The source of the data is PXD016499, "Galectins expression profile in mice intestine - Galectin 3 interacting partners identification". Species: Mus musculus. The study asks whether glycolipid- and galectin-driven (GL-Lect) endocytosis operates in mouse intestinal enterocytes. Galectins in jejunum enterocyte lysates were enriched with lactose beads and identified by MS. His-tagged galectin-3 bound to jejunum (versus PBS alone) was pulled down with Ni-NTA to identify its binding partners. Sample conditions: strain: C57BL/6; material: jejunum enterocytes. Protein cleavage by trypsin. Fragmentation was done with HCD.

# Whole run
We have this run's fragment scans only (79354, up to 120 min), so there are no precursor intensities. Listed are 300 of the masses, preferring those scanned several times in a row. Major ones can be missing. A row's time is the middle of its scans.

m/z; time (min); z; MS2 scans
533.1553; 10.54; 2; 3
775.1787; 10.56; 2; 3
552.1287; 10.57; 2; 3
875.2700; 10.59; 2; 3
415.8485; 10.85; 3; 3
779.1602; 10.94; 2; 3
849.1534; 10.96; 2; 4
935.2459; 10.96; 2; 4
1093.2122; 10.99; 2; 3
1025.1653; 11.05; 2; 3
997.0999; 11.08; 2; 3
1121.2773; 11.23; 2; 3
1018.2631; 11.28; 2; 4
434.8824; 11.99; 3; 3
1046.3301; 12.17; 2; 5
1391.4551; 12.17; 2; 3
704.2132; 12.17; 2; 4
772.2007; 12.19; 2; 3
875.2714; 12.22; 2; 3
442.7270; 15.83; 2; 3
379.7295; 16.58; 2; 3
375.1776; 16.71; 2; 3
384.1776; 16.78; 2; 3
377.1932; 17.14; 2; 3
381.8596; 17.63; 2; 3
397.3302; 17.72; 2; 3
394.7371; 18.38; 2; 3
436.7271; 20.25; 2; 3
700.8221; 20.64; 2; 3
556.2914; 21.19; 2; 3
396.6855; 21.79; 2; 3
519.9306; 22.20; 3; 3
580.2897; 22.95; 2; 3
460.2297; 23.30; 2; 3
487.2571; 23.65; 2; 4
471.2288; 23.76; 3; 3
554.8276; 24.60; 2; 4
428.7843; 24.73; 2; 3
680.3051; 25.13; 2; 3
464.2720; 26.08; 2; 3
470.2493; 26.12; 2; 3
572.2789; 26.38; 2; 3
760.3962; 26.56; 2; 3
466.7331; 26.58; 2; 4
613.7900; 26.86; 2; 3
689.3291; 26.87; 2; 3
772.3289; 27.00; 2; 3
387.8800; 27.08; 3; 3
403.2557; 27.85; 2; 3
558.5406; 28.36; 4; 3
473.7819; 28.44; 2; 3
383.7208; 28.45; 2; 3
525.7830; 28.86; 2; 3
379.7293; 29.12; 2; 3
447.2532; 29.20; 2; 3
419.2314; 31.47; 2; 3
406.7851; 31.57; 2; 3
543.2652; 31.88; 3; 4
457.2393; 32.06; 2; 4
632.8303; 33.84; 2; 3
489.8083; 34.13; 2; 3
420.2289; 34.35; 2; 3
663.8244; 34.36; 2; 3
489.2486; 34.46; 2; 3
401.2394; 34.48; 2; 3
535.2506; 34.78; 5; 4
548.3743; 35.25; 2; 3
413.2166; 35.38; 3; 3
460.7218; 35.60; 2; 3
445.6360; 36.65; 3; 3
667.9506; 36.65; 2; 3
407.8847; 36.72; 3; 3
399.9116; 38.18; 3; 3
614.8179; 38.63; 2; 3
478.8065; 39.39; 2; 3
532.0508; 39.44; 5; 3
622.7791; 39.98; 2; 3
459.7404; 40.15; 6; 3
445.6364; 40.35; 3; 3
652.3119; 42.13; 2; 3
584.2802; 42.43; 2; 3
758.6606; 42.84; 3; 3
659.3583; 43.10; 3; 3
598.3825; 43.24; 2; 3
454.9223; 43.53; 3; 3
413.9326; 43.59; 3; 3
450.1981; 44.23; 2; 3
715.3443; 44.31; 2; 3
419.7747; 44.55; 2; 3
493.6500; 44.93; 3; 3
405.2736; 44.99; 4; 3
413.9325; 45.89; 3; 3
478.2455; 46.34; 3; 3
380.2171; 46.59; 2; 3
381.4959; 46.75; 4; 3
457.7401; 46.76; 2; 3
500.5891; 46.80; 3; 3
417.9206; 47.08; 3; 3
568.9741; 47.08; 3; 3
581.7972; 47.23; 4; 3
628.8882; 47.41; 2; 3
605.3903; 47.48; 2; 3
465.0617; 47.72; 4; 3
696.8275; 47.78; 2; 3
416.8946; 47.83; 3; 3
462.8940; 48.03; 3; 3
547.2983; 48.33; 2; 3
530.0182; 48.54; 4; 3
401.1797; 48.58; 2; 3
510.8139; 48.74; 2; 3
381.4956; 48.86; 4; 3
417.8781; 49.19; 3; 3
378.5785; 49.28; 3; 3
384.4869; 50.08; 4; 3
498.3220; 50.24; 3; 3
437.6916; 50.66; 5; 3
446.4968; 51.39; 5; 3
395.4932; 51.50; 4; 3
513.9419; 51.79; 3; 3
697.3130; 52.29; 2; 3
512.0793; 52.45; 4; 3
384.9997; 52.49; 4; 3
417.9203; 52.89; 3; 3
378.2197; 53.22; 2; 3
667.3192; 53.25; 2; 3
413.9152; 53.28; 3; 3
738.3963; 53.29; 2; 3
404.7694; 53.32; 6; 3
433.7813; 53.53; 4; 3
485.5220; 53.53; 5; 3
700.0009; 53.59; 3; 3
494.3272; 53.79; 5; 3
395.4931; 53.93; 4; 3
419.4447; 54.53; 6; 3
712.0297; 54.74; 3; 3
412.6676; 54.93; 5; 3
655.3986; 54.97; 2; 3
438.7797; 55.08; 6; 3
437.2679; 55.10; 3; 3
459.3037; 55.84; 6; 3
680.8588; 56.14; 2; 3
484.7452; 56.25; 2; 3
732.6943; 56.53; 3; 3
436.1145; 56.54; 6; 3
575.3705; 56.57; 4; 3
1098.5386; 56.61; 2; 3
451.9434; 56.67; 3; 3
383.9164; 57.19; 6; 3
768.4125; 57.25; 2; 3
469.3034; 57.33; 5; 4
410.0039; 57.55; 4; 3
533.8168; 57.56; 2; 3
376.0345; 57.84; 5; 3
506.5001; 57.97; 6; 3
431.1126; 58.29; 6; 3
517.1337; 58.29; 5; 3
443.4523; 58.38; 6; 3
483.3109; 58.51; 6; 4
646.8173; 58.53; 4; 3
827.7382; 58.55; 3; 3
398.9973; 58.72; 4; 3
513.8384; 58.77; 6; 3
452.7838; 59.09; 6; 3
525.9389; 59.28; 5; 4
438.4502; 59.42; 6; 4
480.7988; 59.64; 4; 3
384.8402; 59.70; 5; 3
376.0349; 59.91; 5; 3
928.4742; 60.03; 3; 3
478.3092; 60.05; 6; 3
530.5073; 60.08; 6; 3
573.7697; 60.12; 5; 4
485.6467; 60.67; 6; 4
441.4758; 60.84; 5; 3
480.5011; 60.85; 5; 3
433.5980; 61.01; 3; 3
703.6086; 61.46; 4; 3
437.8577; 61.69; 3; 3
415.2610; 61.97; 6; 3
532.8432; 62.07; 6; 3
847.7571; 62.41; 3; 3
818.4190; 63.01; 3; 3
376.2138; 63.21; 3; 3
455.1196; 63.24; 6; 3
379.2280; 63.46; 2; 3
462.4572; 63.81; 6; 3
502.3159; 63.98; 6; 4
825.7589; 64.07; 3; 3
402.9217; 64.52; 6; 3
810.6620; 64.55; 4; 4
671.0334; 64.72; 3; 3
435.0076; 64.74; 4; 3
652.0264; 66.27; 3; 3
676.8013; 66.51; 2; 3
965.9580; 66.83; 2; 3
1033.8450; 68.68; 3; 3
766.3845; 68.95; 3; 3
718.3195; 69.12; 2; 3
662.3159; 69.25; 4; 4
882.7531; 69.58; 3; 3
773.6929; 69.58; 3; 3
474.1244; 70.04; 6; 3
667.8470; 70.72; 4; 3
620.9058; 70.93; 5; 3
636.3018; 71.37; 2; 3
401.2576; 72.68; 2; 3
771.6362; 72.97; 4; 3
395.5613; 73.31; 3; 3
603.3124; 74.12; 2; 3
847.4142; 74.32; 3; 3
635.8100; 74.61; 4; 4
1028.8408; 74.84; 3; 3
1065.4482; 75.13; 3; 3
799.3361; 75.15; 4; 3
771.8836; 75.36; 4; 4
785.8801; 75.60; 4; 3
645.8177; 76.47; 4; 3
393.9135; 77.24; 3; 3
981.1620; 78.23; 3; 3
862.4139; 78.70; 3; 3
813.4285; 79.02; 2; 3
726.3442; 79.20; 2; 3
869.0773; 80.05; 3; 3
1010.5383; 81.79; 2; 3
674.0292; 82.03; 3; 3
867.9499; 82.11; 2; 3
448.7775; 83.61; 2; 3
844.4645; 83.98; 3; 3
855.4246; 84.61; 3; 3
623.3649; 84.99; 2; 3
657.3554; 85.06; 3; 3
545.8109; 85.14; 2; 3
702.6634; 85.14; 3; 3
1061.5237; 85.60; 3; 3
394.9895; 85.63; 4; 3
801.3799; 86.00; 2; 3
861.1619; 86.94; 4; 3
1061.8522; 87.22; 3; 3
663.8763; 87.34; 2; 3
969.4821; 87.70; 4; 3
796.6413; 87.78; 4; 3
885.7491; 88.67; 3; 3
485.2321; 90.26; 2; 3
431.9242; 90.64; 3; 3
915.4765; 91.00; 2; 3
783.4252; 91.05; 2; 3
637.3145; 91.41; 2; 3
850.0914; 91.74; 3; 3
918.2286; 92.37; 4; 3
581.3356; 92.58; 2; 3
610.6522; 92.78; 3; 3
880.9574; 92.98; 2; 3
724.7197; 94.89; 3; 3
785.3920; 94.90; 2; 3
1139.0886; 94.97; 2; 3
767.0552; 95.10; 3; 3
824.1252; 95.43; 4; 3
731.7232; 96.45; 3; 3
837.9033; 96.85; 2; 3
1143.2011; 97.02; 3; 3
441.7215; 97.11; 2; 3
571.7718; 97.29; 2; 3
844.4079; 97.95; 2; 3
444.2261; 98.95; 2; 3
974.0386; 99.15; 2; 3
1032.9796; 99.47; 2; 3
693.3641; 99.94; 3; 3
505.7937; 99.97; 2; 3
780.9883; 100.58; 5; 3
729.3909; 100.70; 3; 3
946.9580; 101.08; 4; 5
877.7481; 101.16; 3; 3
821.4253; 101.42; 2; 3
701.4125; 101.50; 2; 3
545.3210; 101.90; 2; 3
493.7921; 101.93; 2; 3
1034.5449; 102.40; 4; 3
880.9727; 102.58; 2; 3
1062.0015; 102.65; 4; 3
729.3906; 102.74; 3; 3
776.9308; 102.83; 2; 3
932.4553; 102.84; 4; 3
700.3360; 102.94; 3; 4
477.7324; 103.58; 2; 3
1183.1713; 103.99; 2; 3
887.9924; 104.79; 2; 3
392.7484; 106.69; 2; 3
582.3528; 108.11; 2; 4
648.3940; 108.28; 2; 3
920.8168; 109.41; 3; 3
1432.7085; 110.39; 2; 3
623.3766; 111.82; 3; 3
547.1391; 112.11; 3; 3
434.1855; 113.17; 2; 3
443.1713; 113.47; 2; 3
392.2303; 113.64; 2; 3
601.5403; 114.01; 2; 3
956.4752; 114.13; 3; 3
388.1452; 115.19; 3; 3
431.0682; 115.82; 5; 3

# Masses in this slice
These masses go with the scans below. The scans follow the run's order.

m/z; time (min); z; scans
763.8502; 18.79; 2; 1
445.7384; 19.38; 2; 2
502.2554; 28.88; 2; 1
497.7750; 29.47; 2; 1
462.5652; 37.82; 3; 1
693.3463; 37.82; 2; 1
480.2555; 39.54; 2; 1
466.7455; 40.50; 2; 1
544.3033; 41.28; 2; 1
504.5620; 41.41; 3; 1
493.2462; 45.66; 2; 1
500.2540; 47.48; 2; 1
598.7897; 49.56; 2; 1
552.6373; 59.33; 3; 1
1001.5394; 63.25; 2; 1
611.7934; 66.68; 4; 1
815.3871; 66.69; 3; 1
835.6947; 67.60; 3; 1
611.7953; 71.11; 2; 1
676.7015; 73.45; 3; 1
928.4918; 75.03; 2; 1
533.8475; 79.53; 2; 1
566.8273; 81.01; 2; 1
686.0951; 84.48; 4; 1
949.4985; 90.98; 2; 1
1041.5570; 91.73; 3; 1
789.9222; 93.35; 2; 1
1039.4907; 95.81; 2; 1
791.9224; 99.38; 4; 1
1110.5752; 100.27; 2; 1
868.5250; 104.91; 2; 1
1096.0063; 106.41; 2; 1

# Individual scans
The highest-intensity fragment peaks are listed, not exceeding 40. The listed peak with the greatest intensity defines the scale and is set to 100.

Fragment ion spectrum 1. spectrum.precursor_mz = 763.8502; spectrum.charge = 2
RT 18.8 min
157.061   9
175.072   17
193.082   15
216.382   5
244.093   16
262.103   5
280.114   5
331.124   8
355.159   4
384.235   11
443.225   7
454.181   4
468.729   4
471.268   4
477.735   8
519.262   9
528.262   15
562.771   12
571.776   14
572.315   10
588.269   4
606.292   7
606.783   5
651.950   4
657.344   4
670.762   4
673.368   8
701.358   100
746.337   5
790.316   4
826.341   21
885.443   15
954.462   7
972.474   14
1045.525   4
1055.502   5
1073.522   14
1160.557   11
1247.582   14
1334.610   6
Interpreted peaks:
701.358,b6
826.341,y9
175.072,y2-H2O
885.443,b8
528.262,b10-H2O++
193.082,y2
1073.522,b10
972.474,b9
1247.582,b12
571.776,b11-H2O++
384.235,b3
1160.557,b11
572.315,b5
477.735,b9-H2O++
673.368,a6
443.225,b8++
954.462,b9-H2O
1334.610,b13
1055.502,b10-H2O
262.103,y3-H2O
280.114,y3
1045.525,a10
454.181,y5
471.268,b4
Call: RQVSTEPSSTSSSSS
Match confidence: 99%
Other possibilities: none close

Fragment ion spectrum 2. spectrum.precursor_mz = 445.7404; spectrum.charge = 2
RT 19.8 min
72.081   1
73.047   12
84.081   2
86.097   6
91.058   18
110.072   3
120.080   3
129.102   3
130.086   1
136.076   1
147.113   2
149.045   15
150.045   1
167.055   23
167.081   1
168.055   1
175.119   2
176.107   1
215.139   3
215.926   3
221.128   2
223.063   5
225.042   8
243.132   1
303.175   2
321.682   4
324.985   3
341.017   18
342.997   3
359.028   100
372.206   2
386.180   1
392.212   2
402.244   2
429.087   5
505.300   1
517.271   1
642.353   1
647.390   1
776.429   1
Interpreted peaks:
86.097,imm L/I
321.682,y6++
120.080,imm F
129.102,y1-H2O
110.072,imm H
372.206,y7++
147.113,y1
84.081,imm K-NH3
392.212,y4
221.128,a2
386.180,b3
505.300,y5
642.353,y6
130.086,y1-NH3
Call: FTHITSGK
Match confidence: 90%
Other possibilities: none close

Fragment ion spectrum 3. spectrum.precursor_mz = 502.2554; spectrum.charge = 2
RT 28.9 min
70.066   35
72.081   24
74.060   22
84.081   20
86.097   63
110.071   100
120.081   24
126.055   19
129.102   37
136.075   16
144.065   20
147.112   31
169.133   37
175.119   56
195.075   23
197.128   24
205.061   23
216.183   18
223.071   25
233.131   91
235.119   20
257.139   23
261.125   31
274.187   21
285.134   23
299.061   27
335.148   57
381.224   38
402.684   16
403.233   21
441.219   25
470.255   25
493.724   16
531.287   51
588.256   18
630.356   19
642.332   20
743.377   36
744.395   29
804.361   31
Interpreted peaks:
110.071,imm H
233.131,a2
86.097,imm L/I
381.224,y3
129.102,y1-H2O
743.377,y6
70.066,imm P
147.112,y1
261.125,b2
470.255,prec-CH4SO++
120.081,imm F
197.128,b2-CH4SO
74.060,imm T
84.081,imm K-NH3
642.332,y5
Call: M(+15.99)LTFNPHK
Match confidence: 99%
Other possibilities: none close

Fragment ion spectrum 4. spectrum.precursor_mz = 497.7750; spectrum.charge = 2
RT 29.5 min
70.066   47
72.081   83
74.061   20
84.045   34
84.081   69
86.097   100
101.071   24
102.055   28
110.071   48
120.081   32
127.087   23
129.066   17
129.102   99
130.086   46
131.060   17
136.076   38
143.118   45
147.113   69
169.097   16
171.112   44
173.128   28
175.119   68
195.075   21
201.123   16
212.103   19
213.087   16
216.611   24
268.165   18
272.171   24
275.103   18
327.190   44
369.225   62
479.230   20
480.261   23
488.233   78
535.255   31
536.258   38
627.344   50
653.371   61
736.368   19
Interpreted peaks:
86.097,imm L/I
72.081,imm V
175.119,y1
653.371,y6
70.066,imm P
143.118,a2
171.112,b2
327.190,y6++
272.171,y2
Call: VAGNPGNIPR
Match confidence: 90%
Other possibilities: none close

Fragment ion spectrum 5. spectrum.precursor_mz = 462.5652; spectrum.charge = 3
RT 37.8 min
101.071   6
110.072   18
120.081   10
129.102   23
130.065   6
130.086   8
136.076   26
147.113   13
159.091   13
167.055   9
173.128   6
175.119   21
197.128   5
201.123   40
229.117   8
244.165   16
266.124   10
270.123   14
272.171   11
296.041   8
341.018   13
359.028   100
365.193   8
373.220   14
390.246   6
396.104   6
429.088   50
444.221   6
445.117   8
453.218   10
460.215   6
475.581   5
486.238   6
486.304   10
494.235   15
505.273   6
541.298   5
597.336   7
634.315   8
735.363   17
Interpreted peaks:
136.076,imm Y
175.119,y1
110.072,imm H
494.235,b4
373.220,y3
272.171,y2
266.124,b2
486.304,y4
365.193,b3
597.336,y5-NH3
101.071,imm Q
Call: HQVEYDQLTPR
Match confidence: 99%
Other possibilities: none close

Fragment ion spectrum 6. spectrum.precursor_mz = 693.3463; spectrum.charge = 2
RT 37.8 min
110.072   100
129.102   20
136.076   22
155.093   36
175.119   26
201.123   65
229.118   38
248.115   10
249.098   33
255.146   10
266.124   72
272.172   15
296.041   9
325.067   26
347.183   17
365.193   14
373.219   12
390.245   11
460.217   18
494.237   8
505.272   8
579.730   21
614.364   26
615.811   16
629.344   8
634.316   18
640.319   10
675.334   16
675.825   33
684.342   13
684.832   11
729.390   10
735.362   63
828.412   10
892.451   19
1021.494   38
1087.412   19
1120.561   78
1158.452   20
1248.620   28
The same neutral mass as scan 5, at another charge and at about the same time. The peaks in common include that scan's b2, b3, b4, y1, y2 and y3.
Interpreted peaks:
110.072,imm H
1120.561,y9
266.124,b2
201.123,internal-VE-CO
229.118,internal-VE
1021.494,y8
249.098,b2-NH3
1248.620,y10
614.364,y5
175.119,y1
136.076,imm Y
892.451,y7
347.183,b3-H2O
615.811,y10-H2O++
272.172,y2
365.193,b3
684.342,prec-H2O++
373.219,y3
684.832,prec-NH3++
248.115,b2-H2O
729.390,y6
255.146,y2-NH3
494.237,b4
Call: HQVEYDQLTPR
Match confidence: 99%
Other possibilities: none close

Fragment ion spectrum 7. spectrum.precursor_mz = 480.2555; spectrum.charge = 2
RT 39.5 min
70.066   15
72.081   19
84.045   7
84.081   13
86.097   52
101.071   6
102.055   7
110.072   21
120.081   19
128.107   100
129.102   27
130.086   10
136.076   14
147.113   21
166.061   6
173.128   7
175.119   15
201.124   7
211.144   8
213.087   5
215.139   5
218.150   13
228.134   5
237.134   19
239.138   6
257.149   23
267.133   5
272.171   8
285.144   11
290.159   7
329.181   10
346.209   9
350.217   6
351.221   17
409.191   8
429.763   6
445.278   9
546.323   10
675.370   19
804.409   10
Interpreted peaks:
128.107,a1
86.097,imm L/I
129.102,y1-H2O
257.149,a2
147.113,y1
675.370,y6
72.081,imm V
84.081,imm K-NH3
218.150,y2
285.144,b2
804.409,y7
329.181,y3-NH3
130.086,y1-NH3
546.323,y5
445.278,y4
346.209,y3
201.124,y2-NH3
102.055,imm E
84.045,imm E-H2O
101.071,imm Q
267.133,b2-H2O
228.134,internal-VQ
Call: (+42.01)-LEETVQAK
Match confidence: 85%
Other possibilities: none close

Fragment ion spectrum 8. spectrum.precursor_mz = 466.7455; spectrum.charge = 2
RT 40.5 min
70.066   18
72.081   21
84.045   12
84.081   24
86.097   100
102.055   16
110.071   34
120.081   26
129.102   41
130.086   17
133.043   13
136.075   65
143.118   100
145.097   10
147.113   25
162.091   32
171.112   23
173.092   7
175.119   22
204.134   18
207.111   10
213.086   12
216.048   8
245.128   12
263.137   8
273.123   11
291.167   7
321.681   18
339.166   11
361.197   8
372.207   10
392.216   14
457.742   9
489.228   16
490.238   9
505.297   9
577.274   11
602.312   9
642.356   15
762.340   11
Compared with scan 2, the neutral mass is about 42.01 Da heavier. Recurring here: scan 2's y1, y4, y5, y6, y6++ and y7++.
Interpreted peaks:
86.097,imm L/I
129.102,y1-H2O
110.071,imm H
162.091,a1
120.081,imm F
147.113,y1
84.081,imm K-NH3
204.134,y2
321.681,y6++
130.086,y1-NH3
642.356,y6
392.216,y4
273.123,b2-H2O
372.207,y7++
505.297,y5
457.742,prec-H2O++
263.137,a2
291.167,y3
Call: (+42.01)-FTHITSGK
Match confidence: 85%
Other possibilities: none close

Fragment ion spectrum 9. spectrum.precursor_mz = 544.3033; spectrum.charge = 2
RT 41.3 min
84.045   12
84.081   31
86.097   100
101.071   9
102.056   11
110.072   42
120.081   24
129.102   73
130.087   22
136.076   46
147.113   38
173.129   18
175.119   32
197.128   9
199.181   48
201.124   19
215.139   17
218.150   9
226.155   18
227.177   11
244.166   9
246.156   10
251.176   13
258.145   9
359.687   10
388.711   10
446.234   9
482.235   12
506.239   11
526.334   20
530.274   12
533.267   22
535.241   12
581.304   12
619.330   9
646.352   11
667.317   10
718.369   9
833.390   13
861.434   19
Interpreted peaks:
86.097,imm L/I
129.102,y1-H2O
199.181,a2
147.113,y1
84.081,imm K-NH3
130.087,y1-NH3
861.434,y7
84.045,imm E-H2O
102.056,imm E
227.177,b2
619.330,y5
258.145,y2-H2O
101.071,imm Q
Call: LINQLTEEK
Match confidence: 75%
Other possibilities: none close

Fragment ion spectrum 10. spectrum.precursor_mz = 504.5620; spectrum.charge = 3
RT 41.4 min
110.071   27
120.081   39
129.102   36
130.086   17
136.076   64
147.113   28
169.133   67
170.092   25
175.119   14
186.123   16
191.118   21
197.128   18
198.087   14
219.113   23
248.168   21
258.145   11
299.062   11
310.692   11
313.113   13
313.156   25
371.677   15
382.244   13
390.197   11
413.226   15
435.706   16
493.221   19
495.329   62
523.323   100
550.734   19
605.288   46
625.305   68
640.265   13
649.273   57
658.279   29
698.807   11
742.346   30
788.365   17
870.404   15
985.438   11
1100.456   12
Interpreted peaks:
169.133,a2
649.273,y13-H2O++
605.288,y5
129.102,y1-H2O
742.346,y6
658.279,y13++
147.113,y1
110.071,imm H
493.221,y9++
550.734,y10++
197.128,b2
130.086,y1-NH3
435.706,y8++
371.677,y6++
870.404,y8
1100.456,y10
390.197,y3
258.145,y2-H2O
985.438,y9
698.807,y14-H2O++
Call: PVGSADDGAHSQNEK
Match confidence: 99%
Other possibilities: none close

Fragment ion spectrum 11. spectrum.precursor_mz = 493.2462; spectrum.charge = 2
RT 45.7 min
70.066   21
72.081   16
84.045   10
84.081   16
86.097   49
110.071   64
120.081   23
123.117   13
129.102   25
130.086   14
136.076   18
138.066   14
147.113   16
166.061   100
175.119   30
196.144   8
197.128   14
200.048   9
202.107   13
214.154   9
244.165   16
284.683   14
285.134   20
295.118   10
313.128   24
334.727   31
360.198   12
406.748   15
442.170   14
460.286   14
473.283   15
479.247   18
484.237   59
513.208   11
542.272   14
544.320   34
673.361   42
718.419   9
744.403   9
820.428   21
Interpreted peaks:
166.061,b1
110.071,imm H
484.237,prec-H2O++
86.097,imm L/I
673.361,y6
544.320,y5
175.119,y1
313.128,b2
120.081,imm F
820.428,y7
285.134,a2
473.283,y4
442.170,b3
138.066,a1
360.198,y3
513.208,b4
295.118,b2-H2O
84.045,imm E-H2O
Call: (+27.99)-HFEALANR
Match confidence: 90%
Other possibilities: none close

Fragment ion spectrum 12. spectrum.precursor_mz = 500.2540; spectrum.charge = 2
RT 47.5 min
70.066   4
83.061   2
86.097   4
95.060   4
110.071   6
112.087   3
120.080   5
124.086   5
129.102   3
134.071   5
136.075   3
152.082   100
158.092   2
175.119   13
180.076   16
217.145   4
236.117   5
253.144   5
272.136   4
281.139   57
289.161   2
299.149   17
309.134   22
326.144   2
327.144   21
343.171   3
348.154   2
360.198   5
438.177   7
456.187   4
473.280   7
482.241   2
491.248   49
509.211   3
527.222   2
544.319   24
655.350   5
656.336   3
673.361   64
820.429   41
Compared with scan 11, this peptide measures about 14.02 Da heavier. Recurring here: scan 11's y1, y3, y4, y5, y6 and y7. Moved by the same mass: that scan's b1 to 180.076, b2 to 327.144, b3 to 456.187, b4 to 527.222.
Interpreted peaks:
152.082,a1
673.361,y6
491.248,prec-H2O++
820.429,y7
544.319,y5
309.134,b2-H2O
327.144,b2
299.149,a2
180.076,b1
175.119,y1
438.177,b3-H2O
473.280,y4
110.071,imm H
120.080,imm F
655.350,y6-H2O
360.198,y3
456.187,b3
86.097,imm L/I
272.136,y2-NH3
343.171,y3-NH3
112.087,imm R-NH3
509.211,b4-H2O
656.336,y6-NH3
348.154,internal-FEA
527.222,b4
158.092,y1-NH3
289.161,y2
Call: (+42.01)-HFEALANR
Match confidence: 85%
Other possibilities: none close

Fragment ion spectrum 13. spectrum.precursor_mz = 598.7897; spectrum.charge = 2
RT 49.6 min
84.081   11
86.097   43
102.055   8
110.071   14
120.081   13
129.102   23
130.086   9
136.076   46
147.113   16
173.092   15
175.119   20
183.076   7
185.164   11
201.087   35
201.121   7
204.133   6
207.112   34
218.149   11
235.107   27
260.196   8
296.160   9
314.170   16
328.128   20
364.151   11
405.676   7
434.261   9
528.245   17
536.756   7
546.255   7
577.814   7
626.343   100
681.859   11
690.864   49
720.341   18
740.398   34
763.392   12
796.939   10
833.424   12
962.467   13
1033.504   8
Interpreted peaks:
136.076,imm Y
86.097,imm L/I
207.112,a2
235.107,b2
129.102,y1-H2O
720.341,y6
314.170,internal-AEL
147.113,y1
962.467,y8
833.424,y7
364.151,b3
84.081,imm K-NH3
130.086,y1-NH3
296.160,internal-AEL-H2O
102.055,imm E
1033.504,y9
260.196,y2
546.255,b5-H2O
Call: YAELSEEDLK
Match confidence: 99%
Other possibilities: none close

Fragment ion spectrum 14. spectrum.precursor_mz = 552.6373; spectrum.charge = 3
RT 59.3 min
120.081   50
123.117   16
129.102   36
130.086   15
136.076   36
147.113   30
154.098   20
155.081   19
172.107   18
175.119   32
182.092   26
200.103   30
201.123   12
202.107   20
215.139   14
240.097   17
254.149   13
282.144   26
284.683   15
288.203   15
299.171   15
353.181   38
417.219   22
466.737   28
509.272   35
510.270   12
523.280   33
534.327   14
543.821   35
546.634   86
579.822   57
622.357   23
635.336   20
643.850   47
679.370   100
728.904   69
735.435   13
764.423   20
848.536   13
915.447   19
Interpreted peaks:
679.370,y11++
546.634,prec-H2O+++
728.904,y12++
579.822,y9++
120.081,imm F
643.850,y10++
353.181,b4-NH3
523.280,y8++
175.119,y1
200.103,b2
466.737,y7++
182.092,b2-H2O
282.144,b3-NH3
417.219,y3
635.336,y10-NH3++
764.423,y13++
915.447,y7-NH3
172.107,a2
299.171,b3
Call: QAVAQILPFRDQNR
Match confidence: 99%
Other possibilities: none close

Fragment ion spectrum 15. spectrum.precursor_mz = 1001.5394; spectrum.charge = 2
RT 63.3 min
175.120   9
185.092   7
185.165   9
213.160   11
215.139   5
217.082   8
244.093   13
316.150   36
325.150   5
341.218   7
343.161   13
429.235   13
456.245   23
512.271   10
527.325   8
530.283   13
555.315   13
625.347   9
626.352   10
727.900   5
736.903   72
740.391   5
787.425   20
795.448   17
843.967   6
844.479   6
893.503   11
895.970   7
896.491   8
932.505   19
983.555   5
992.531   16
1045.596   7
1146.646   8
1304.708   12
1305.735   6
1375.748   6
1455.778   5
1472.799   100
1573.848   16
Interpreted peaks:
1472.799,y14
736.903,y14++
316.150,b3
787.425,y15++
932.505,y8
795.448,y7
1573.848,y15
992.531,prec-H2O++
429.235,b4
530.283,b5
1304.708,y12
893.503,y17++
213.160,internal-VL
512.271,b5-H2O
625.347,y5
185.165,internal-VL-CO
175.120,y1
217.082,b2
1146.646,y10
1045.596,y9
1375.748,y13
843.967,y16++
1455.778,y14-NH3
727.900,y14-H2O++
215.139,internal-LT
Call: TDVLTPAGTTIHGLHALER
Match confidence: 99%
Other possibilities: none close

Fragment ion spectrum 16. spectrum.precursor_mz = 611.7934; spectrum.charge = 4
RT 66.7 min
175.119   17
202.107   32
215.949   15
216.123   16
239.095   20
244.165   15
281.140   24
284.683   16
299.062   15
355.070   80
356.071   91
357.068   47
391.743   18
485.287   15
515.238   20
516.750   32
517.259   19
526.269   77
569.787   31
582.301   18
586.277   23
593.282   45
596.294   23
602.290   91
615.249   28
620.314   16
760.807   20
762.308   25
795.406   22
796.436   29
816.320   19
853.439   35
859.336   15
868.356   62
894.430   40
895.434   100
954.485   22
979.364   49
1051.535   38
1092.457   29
Interpreted peaks:
526.269,y10++
979.364,b8
1051.535,y10
853.439,y8
569.787,y11++
1092.457,b9
615.249,b5
762.308,b6
586.277,y5
954.485,y9
515.238,y4
517.259,y10-H2O++
620.314,y12++
Call: YHGEQFC(+57.02)GLLTSPTGPLAAC(+57.02)HK
Match confidence: 99%
Other possibilities: none close

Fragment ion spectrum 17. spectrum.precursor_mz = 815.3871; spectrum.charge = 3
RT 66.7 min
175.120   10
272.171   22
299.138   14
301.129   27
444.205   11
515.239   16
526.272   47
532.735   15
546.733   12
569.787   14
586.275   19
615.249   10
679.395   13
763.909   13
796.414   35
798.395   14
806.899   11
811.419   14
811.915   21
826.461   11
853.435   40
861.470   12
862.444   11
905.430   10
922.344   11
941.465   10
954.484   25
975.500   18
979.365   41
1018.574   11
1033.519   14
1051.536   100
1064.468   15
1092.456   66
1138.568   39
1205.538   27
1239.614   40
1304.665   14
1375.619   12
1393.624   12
The same neutral mass as scan 16, in a different charge state and at about the same time. Recurring here: that scan's b9, y4, y5, y8, y9, y10, y10++ and y11++.
Interpreted peaks:
1051.536,y10
1092.456,b9
526.272,y10++
979.365,b8
853.435,y8
1239.614,y12
1138.568,y11
796.414,y7
1205.538,b10
301.129,b2
954.484,y9
586.275,y5
515.239,y4
1064.468,a9
569.787,y11++
1033.519,y10-H2O
1393.624,b12
546.733,b9++
1375.619,b12-H2O
922.344,b7
444.205,y3
615.249,b5
Call: YHGEQFC(+57.02)GLLTSPTGPLAAC(+57.02)HK
Match confidence: 99%
Other possibilities: none close

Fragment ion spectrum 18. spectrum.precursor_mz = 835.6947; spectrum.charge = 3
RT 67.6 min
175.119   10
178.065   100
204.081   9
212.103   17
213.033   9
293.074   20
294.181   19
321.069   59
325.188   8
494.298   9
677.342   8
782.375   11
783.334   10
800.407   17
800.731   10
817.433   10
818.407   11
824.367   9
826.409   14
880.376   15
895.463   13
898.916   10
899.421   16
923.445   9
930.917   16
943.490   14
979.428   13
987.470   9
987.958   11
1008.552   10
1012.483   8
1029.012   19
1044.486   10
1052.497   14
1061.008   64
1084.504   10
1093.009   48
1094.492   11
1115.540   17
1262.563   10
Interpreted peaks:
1061.008,y20-CH4SO++
321.069,b2
1093.009,y20++
293.074,a2
294.181,y2
1115.540,y10
930.917,y17++
899.421,y17-CH4SO++ 13C
943.490,y8
1262.563,y11
1044.486,y19++
1084.504,y20-NH3++
898.916,y17-CH4SO++
494.298,y4
325.188,internal-PNL
1012.483,y19-CH4SO++
Call: C(+57.02)C(+57.02)PNLTGGHM(+15.99)VM(+15.99)GDSFNTSLFK
Match confidence: 90%
Other possibilities: none close

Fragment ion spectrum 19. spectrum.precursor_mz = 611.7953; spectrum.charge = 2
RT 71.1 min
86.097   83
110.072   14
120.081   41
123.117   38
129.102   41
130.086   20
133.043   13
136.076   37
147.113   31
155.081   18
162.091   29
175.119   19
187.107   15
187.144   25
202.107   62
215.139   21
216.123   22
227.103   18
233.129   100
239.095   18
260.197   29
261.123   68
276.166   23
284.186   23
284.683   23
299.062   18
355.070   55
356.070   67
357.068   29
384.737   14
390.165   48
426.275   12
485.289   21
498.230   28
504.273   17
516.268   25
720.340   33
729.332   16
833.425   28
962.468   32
Relative to scan 13, the neutral mass is about 26.01 Da heavier. The peaks in common include scan 13's y1, y2, y6, y7 and y8. Moved by the same mass: that scan's b2 to 261.123, b3 to 390.165.
Interpreted peaks:
233.129,a2
86.097,imm L/I
261.123,b2
390.165,b3
129.102,y1-H2O
136.076,imm Y
720.340,y6
962.468,y8
147.113,y1
162.091,a1
260.197,y2
833.425,y7
130.086,y1-NH3
Call: (+26.02)-YAELSEEDLK
Match confidence: 85%
Other possibilities: none close

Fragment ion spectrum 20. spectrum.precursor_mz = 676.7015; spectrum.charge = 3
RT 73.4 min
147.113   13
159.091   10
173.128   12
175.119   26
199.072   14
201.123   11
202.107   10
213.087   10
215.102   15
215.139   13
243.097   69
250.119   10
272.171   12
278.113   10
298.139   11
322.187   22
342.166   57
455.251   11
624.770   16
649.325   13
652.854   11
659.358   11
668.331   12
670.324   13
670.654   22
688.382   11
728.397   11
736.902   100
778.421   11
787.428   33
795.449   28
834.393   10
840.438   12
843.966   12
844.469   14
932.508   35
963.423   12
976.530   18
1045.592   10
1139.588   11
Against scan 15, the neutral mass is about 26.02 Da heavier. The peaks in common include that scan's y1, y7, y8, y9, y14++, y15++ and y16++. Moved by the same mass: that scan's b2 to 243.097, b3 to 342.166, b4 to 455.251.
Interpreted peaks:
736.902,y14++
243.097,b2
342.166,b3
932.508,y8
787.428,y15++
795.449,y7
175.119,y1
322.187,internal-LHA
215.102,a2
844.469,y16++ 13C
215.139,internal-LT
843.966,y16++
778.421,y7-NH3
728.397,y14-NH3++
688.382,y13++
652.854,y12++
455.251,b4
1045.592,y9
Call: (+26.02)-TDVLTPAGTTIHGLHALER
Match confidence: 85%
Other possibilities: none close

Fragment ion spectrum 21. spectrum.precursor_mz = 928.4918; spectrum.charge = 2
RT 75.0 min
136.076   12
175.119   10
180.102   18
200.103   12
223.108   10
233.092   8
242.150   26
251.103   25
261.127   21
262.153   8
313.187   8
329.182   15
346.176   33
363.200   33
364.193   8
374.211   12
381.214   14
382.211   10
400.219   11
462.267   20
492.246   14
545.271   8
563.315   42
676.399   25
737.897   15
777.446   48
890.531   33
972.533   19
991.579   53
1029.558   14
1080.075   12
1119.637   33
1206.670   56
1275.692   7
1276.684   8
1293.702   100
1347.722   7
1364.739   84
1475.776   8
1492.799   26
Interpreted peaks:
1293.702,y12
1364.739,y13
1206.670,y11
991.579,y9
777.446,y7
563.315,y5
1119.637,y10
346.176,b3-H2O
363.200,y3
890.531,y8
1492.799,y14
242.150,internal-IQ
251.103,b2
676.399,y6
462.267,y4
737.897,y14-H2O++
329.182,internal-SIQ
492.246,b4
200.103,internal-QA
136.076,imm Y
400.219,internal-SIQA
175.119,y1
223.108,a2
262.153,y2
1276.684,y12-NH3
1475.776,b14-H2O
313.187,internal-IQA
233.092,b2-H2O
545.271,b5-H2O
1275.692,y12-H2O
1347.722,y13-NH3
Call: YSIQASSQTLTLTVTSR
Match confidence: 99%
Other possibilities: none close

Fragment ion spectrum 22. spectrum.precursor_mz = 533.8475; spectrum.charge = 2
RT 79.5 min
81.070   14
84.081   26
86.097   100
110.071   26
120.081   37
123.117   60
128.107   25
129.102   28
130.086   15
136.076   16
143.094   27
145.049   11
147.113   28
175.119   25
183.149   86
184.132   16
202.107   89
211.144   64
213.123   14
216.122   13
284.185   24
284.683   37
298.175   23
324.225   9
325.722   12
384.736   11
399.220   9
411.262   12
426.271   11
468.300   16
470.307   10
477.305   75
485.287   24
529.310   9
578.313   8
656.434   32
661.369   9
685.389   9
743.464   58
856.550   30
Interpreted peaks:
86.097,imm L/I
183.149,a2
477.305,y9++
211.144,b2
743.464,y7
656.434,y6
856.550,y8
147.113,y1
129.102,y1-H2O
84.081,imm K-NH3
298.175,internal-PLS
468.300,y9-H2O++
130.086,y1-NH3
411.262,b4
324.225,b3
Call: LPLSPSLLVK
Match confidence: 99%
Other possibilities: none close

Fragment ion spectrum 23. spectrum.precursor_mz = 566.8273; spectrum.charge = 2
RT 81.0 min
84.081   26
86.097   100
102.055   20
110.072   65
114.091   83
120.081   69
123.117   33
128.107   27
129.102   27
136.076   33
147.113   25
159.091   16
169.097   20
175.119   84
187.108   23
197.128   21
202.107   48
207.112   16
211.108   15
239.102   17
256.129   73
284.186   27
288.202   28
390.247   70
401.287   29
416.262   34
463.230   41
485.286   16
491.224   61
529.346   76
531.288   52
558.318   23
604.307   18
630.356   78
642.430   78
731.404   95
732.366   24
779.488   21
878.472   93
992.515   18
Interpreted peaks:
86.097,imm L/I
175.119,y1
642.430,y5
529.346,y4
390.247,y6++
110.072,imm H
491.224,b4
463.230,a4
401.287,y3
288.202,y2
732.366,b6
558.318,prec-NH3++
779.488,y6
197.128,a2
102.055,imm E
604.307,b5
207.112,b2-H2O
Call: (-17.03)-QLEHLQLLR
Match confidence: 99%
Other possibilities: none close

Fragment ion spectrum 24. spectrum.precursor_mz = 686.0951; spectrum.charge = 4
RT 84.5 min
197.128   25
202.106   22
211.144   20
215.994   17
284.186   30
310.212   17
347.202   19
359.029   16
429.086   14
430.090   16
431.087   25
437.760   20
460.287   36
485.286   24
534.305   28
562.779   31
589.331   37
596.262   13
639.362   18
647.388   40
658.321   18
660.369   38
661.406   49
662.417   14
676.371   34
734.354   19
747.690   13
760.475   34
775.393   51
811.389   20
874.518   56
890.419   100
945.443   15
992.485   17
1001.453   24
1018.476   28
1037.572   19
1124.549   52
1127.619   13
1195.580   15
Interpreted peaks:
1124.549,y9
562.779,y9++
811.389,y21+++
211.144,b2
639.362,y5
310.212,b3
1195.580,y10
945.443,y16++
Call: LPVLEN(+0.98)GKPDTSFFAPDC(+57.02)IHLNQK
Match confidence: 90%
Other possibilities: none close

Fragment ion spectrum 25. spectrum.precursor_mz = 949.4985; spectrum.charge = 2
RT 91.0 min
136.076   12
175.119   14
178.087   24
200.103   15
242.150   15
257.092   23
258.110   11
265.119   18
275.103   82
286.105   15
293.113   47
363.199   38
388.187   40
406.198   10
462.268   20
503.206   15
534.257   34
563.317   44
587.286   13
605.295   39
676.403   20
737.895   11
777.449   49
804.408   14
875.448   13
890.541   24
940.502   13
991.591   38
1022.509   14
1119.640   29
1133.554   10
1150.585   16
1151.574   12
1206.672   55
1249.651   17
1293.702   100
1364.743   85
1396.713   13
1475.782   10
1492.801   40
Compared with scan 21, the neutral mass is about 42.01 Da heavier. Shared peaks include scan 21's y6, y7, y8, y10, y11, y12, y13 and y14. Moved by the same mass: scan 21's b2 to 293.113, b4 to 534.257.
Interpreted peaks:
1293.702,y12
1364.743,y13
275.103,b2-H2O
1206.672,y11
777.449,y7
293.113,b2
563.317,y5
1492.801,y14
388.187,b3-H2O
605.295,b5
363.199,y3
534.257,b4
1119.640,y10
178.087,a1
890.541,y8
676.403,y6
462.268,y4
265.119,a2
242.150,internal-IQ
200.103,internal-QA
175.119,y1
940.502,prec-H2O++
587.286,b5-H2O
136.076,imm Y
737.895,y14-H2O++
1475.782,y14-NH3
406.198,b3
Call: (+42.01)-YSIQASSQTLTLTVTSR
Match confidence: 85%
Other possibilities: none close

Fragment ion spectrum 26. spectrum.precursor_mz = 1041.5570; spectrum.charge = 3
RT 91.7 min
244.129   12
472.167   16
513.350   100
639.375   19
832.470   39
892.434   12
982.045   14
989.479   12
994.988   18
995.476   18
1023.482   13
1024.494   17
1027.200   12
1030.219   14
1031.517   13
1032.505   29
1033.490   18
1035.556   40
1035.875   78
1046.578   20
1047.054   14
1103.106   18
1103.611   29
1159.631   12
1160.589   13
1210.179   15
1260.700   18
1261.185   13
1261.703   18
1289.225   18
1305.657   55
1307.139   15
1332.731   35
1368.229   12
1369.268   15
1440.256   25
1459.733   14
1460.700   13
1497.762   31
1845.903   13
Interpreted peaks:
513.350,y4
1035.875,prec-NH3+++
1305.657,b25++
1035.556,prec-H2O+++
832.470,y14++
1332.731,y24++
1497.762,y28++
1103.611,y19++ 13C
1440.256,y27++
1046.578,y18++
639.375,y11++
1260.700,y22++
1103.106,y19++
1289.225,y23++
1210.179,y21++
982.045,y17++
1459.733,b15
1160.589,b12
1031.517,b11
1845.903,b18
1159.631,y20++
1368.229,y25++
244.129,b2
Call: KDGSASGTTLLEALDC(+57.02)ILPPTRPTDKPLR
Match confidence: 98%
Other possibilities: none close

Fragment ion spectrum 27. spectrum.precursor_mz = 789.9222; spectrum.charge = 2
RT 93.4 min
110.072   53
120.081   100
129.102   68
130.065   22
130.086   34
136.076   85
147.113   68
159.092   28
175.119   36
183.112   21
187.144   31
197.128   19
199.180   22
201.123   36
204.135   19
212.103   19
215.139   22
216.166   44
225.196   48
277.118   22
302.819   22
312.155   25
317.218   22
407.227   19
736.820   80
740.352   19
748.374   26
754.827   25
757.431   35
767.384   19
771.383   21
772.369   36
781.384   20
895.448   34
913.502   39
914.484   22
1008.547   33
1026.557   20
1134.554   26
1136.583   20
Interpreted peaks:
120.081,imm F
129.102,y1-H2O
147.113,y1
201.123,a2
895.448,y8
130.086,y1-NH3
1008.547,y9
748.374,y7
312.155,b3-H2O
914.484,b8-H2O
1136.583,y10
Call: EVTLQLFTDGITNK
Match confidence: 90%
Other possibilities: none close

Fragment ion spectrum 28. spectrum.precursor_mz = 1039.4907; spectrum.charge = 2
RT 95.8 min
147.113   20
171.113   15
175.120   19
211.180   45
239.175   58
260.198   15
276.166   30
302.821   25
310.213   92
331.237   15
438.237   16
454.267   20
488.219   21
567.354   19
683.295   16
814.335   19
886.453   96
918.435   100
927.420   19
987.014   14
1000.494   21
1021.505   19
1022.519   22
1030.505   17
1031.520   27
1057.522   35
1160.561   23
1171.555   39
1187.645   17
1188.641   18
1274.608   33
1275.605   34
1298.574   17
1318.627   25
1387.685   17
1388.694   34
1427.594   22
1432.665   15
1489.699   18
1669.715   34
Interpreted peaks:
310.213,b3
239.175,b2
211.180,a2
1669.715,y13
1427.594,y11
147.113,y1
927.420,y7
814.335,y6
1298.574,y10
1030.505,prec-H2O++
683.295,y5
Call: (+26.02)-VLAVNQENEQLMEDYEK
Match confidence: 80%
Other possibilities: none close

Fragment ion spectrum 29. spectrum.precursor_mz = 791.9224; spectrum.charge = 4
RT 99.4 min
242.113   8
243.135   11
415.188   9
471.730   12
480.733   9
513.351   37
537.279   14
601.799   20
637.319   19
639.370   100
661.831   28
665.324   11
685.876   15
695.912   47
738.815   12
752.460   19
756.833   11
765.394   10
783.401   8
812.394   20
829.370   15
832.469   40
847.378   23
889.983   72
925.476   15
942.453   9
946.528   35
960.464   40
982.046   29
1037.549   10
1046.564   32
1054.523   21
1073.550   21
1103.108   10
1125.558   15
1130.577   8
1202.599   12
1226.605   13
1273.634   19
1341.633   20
Interpreted peaks: nothing assigned
Call: not identified

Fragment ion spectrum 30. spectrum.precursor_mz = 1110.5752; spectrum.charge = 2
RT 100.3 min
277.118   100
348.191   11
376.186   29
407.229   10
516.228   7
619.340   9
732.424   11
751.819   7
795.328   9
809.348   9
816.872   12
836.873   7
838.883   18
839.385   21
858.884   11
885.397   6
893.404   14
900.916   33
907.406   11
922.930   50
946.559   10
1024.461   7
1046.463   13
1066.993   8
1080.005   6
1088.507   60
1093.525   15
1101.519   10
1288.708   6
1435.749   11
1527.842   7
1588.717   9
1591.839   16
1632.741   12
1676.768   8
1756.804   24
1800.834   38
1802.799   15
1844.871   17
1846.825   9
Interpreted peaks:
1591.839,y15
1435.749,y13
732.424,y7
946.559,y9
619.340,y6
516.228,b5
1527.842,y15-CH4SO
1288.708,y12
Call: GTDELLGVM(+15.99)DQVTIINSTLGK
Match confidence: 90%
Other possibilities: none close

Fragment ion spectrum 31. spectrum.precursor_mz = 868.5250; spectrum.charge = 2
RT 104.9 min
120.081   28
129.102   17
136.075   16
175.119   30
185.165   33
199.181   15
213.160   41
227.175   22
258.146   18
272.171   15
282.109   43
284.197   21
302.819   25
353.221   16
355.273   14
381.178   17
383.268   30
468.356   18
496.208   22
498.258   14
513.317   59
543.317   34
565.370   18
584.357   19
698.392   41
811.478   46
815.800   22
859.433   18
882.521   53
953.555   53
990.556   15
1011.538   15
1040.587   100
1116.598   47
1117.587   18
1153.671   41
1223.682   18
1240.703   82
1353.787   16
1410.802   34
Interpreted peaks:
1040.587,y10
1240.703,y12
513.317,y4
882.521,y8
953.555,y9
811.478,y7
698.392,y6
213.160,b2
1153.671,y11
1410.802,y14
185.165,a2
175.119,y1
383.268,b4
284.197,internal-LGL
584.357,y5
565.370,b6-H2O
258.146,internal-GLS
1223.682,y12-NH3
1353.787,y13
355.273,a4
Call: LVLGLSLSAALNAPIQR
Match confidence: 99%
Other possibilities: none close

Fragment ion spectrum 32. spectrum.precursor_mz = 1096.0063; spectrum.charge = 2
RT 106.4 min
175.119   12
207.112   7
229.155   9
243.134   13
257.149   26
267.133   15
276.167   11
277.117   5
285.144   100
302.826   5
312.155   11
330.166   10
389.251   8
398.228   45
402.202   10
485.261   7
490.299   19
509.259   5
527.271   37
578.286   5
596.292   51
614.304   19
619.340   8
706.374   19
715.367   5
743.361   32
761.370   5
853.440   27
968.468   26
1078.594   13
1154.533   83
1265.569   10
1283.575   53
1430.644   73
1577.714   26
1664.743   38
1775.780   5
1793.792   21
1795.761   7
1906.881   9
Interpreted peaks:
285.144,b2
1154.533,y10
1430.644,y12
1283.575,y11
596.292,b5-H2O
398.228,b3
1664.743,y14
527.271,b4
743.361,b6-H2O
853.440,y7
1577.714,y13
257.149,a2
968.468,y8
1793.792,y15
706.374,y6
490.299,y4
614.304,b5
267.133,b2-H2O
243.134,internal-EI
175.119,y1
276.167,y2
312.155,internal-IES-H2O
330.166,internal-IES
1265.569,y11-H2O
1906.881,y16
619.340,y5
389.251,y3
1775.780,y15-H2O
761.370,b6
509.259,b4-H2O
277.117,internal-FE
Call: (+42.01)-IEIESFFEGEDFSETLTR
Match confidence: 90%
Other possibilities: none close

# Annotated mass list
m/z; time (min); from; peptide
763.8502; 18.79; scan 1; RQVSTEPSSTSSSSS
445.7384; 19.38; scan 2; FTHITSGK
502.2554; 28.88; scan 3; M(+15.99)LTFNPHK
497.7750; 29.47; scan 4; VAGNPGNIPR
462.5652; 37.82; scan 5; HQVEYDQLTPR
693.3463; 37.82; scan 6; HQVEYDQLTPR
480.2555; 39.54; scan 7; (+42.01)-LEETVQAK
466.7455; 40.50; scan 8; (+42.01)-FTHITSGK
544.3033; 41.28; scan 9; LINQLTEEK (uncertain)
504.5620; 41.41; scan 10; PVGSADDGAHSQNEK
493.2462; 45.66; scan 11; (+27.99)-HFEALANR
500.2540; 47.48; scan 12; (+42.01)-HFEALANR
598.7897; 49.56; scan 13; YAELSEEDLK
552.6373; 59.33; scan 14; QAVAQILPFRDQNR
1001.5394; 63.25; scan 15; TDVLTPAGTTIHGLHALER
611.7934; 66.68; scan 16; YHGEQFC(+57.02)GLLTSPTGPLAAC(+57.02)HK
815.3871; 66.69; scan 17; YHGEQFC(+57.02)GLLTSPTGPLAAC(+57.02)HK
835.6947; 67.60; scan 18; C(+57.02)C(+57.02)PNLTGGHM(+15.99)VM(+15.99)GDSFNTSLFK
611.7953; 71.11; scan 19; (+26.02)-YAELSEEDLK
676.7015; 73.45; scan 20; (+26.02)-TDVLTPAGTTIHGLHALER
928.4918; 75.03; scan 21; YSIQASSQTLTLTVTSR
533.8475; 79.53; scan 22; LPLSPSLLVK
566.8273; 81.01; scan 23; (-17.03)-QLEHLQLLR
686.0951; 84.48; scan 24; LPVLEN(+0.98)GKPDTSFFAPDC(+57.02)IHLNQK
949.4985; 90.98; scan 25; (+42.01)-YSIQASSQTLTLTVTSR
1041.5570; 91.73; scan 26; KDGSASGTTLLEALDC(+57.02)ILPPTRPTDKPLR
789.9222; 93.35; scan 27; EVTLQLFTDGITNK
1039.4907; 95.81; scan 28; (+26.02)-VLAVNQENEQLMEDYEK (uncertain)
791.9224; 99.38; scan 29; unlabelled
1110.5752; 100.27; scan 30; GTDELLGVM(+15.99)DQVTIINSTLGK
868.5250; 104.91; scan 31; LVLGLSLSAALNAPIQR
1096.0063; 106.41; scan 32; (+42.01)-IEIESFFEGEDFSETLTR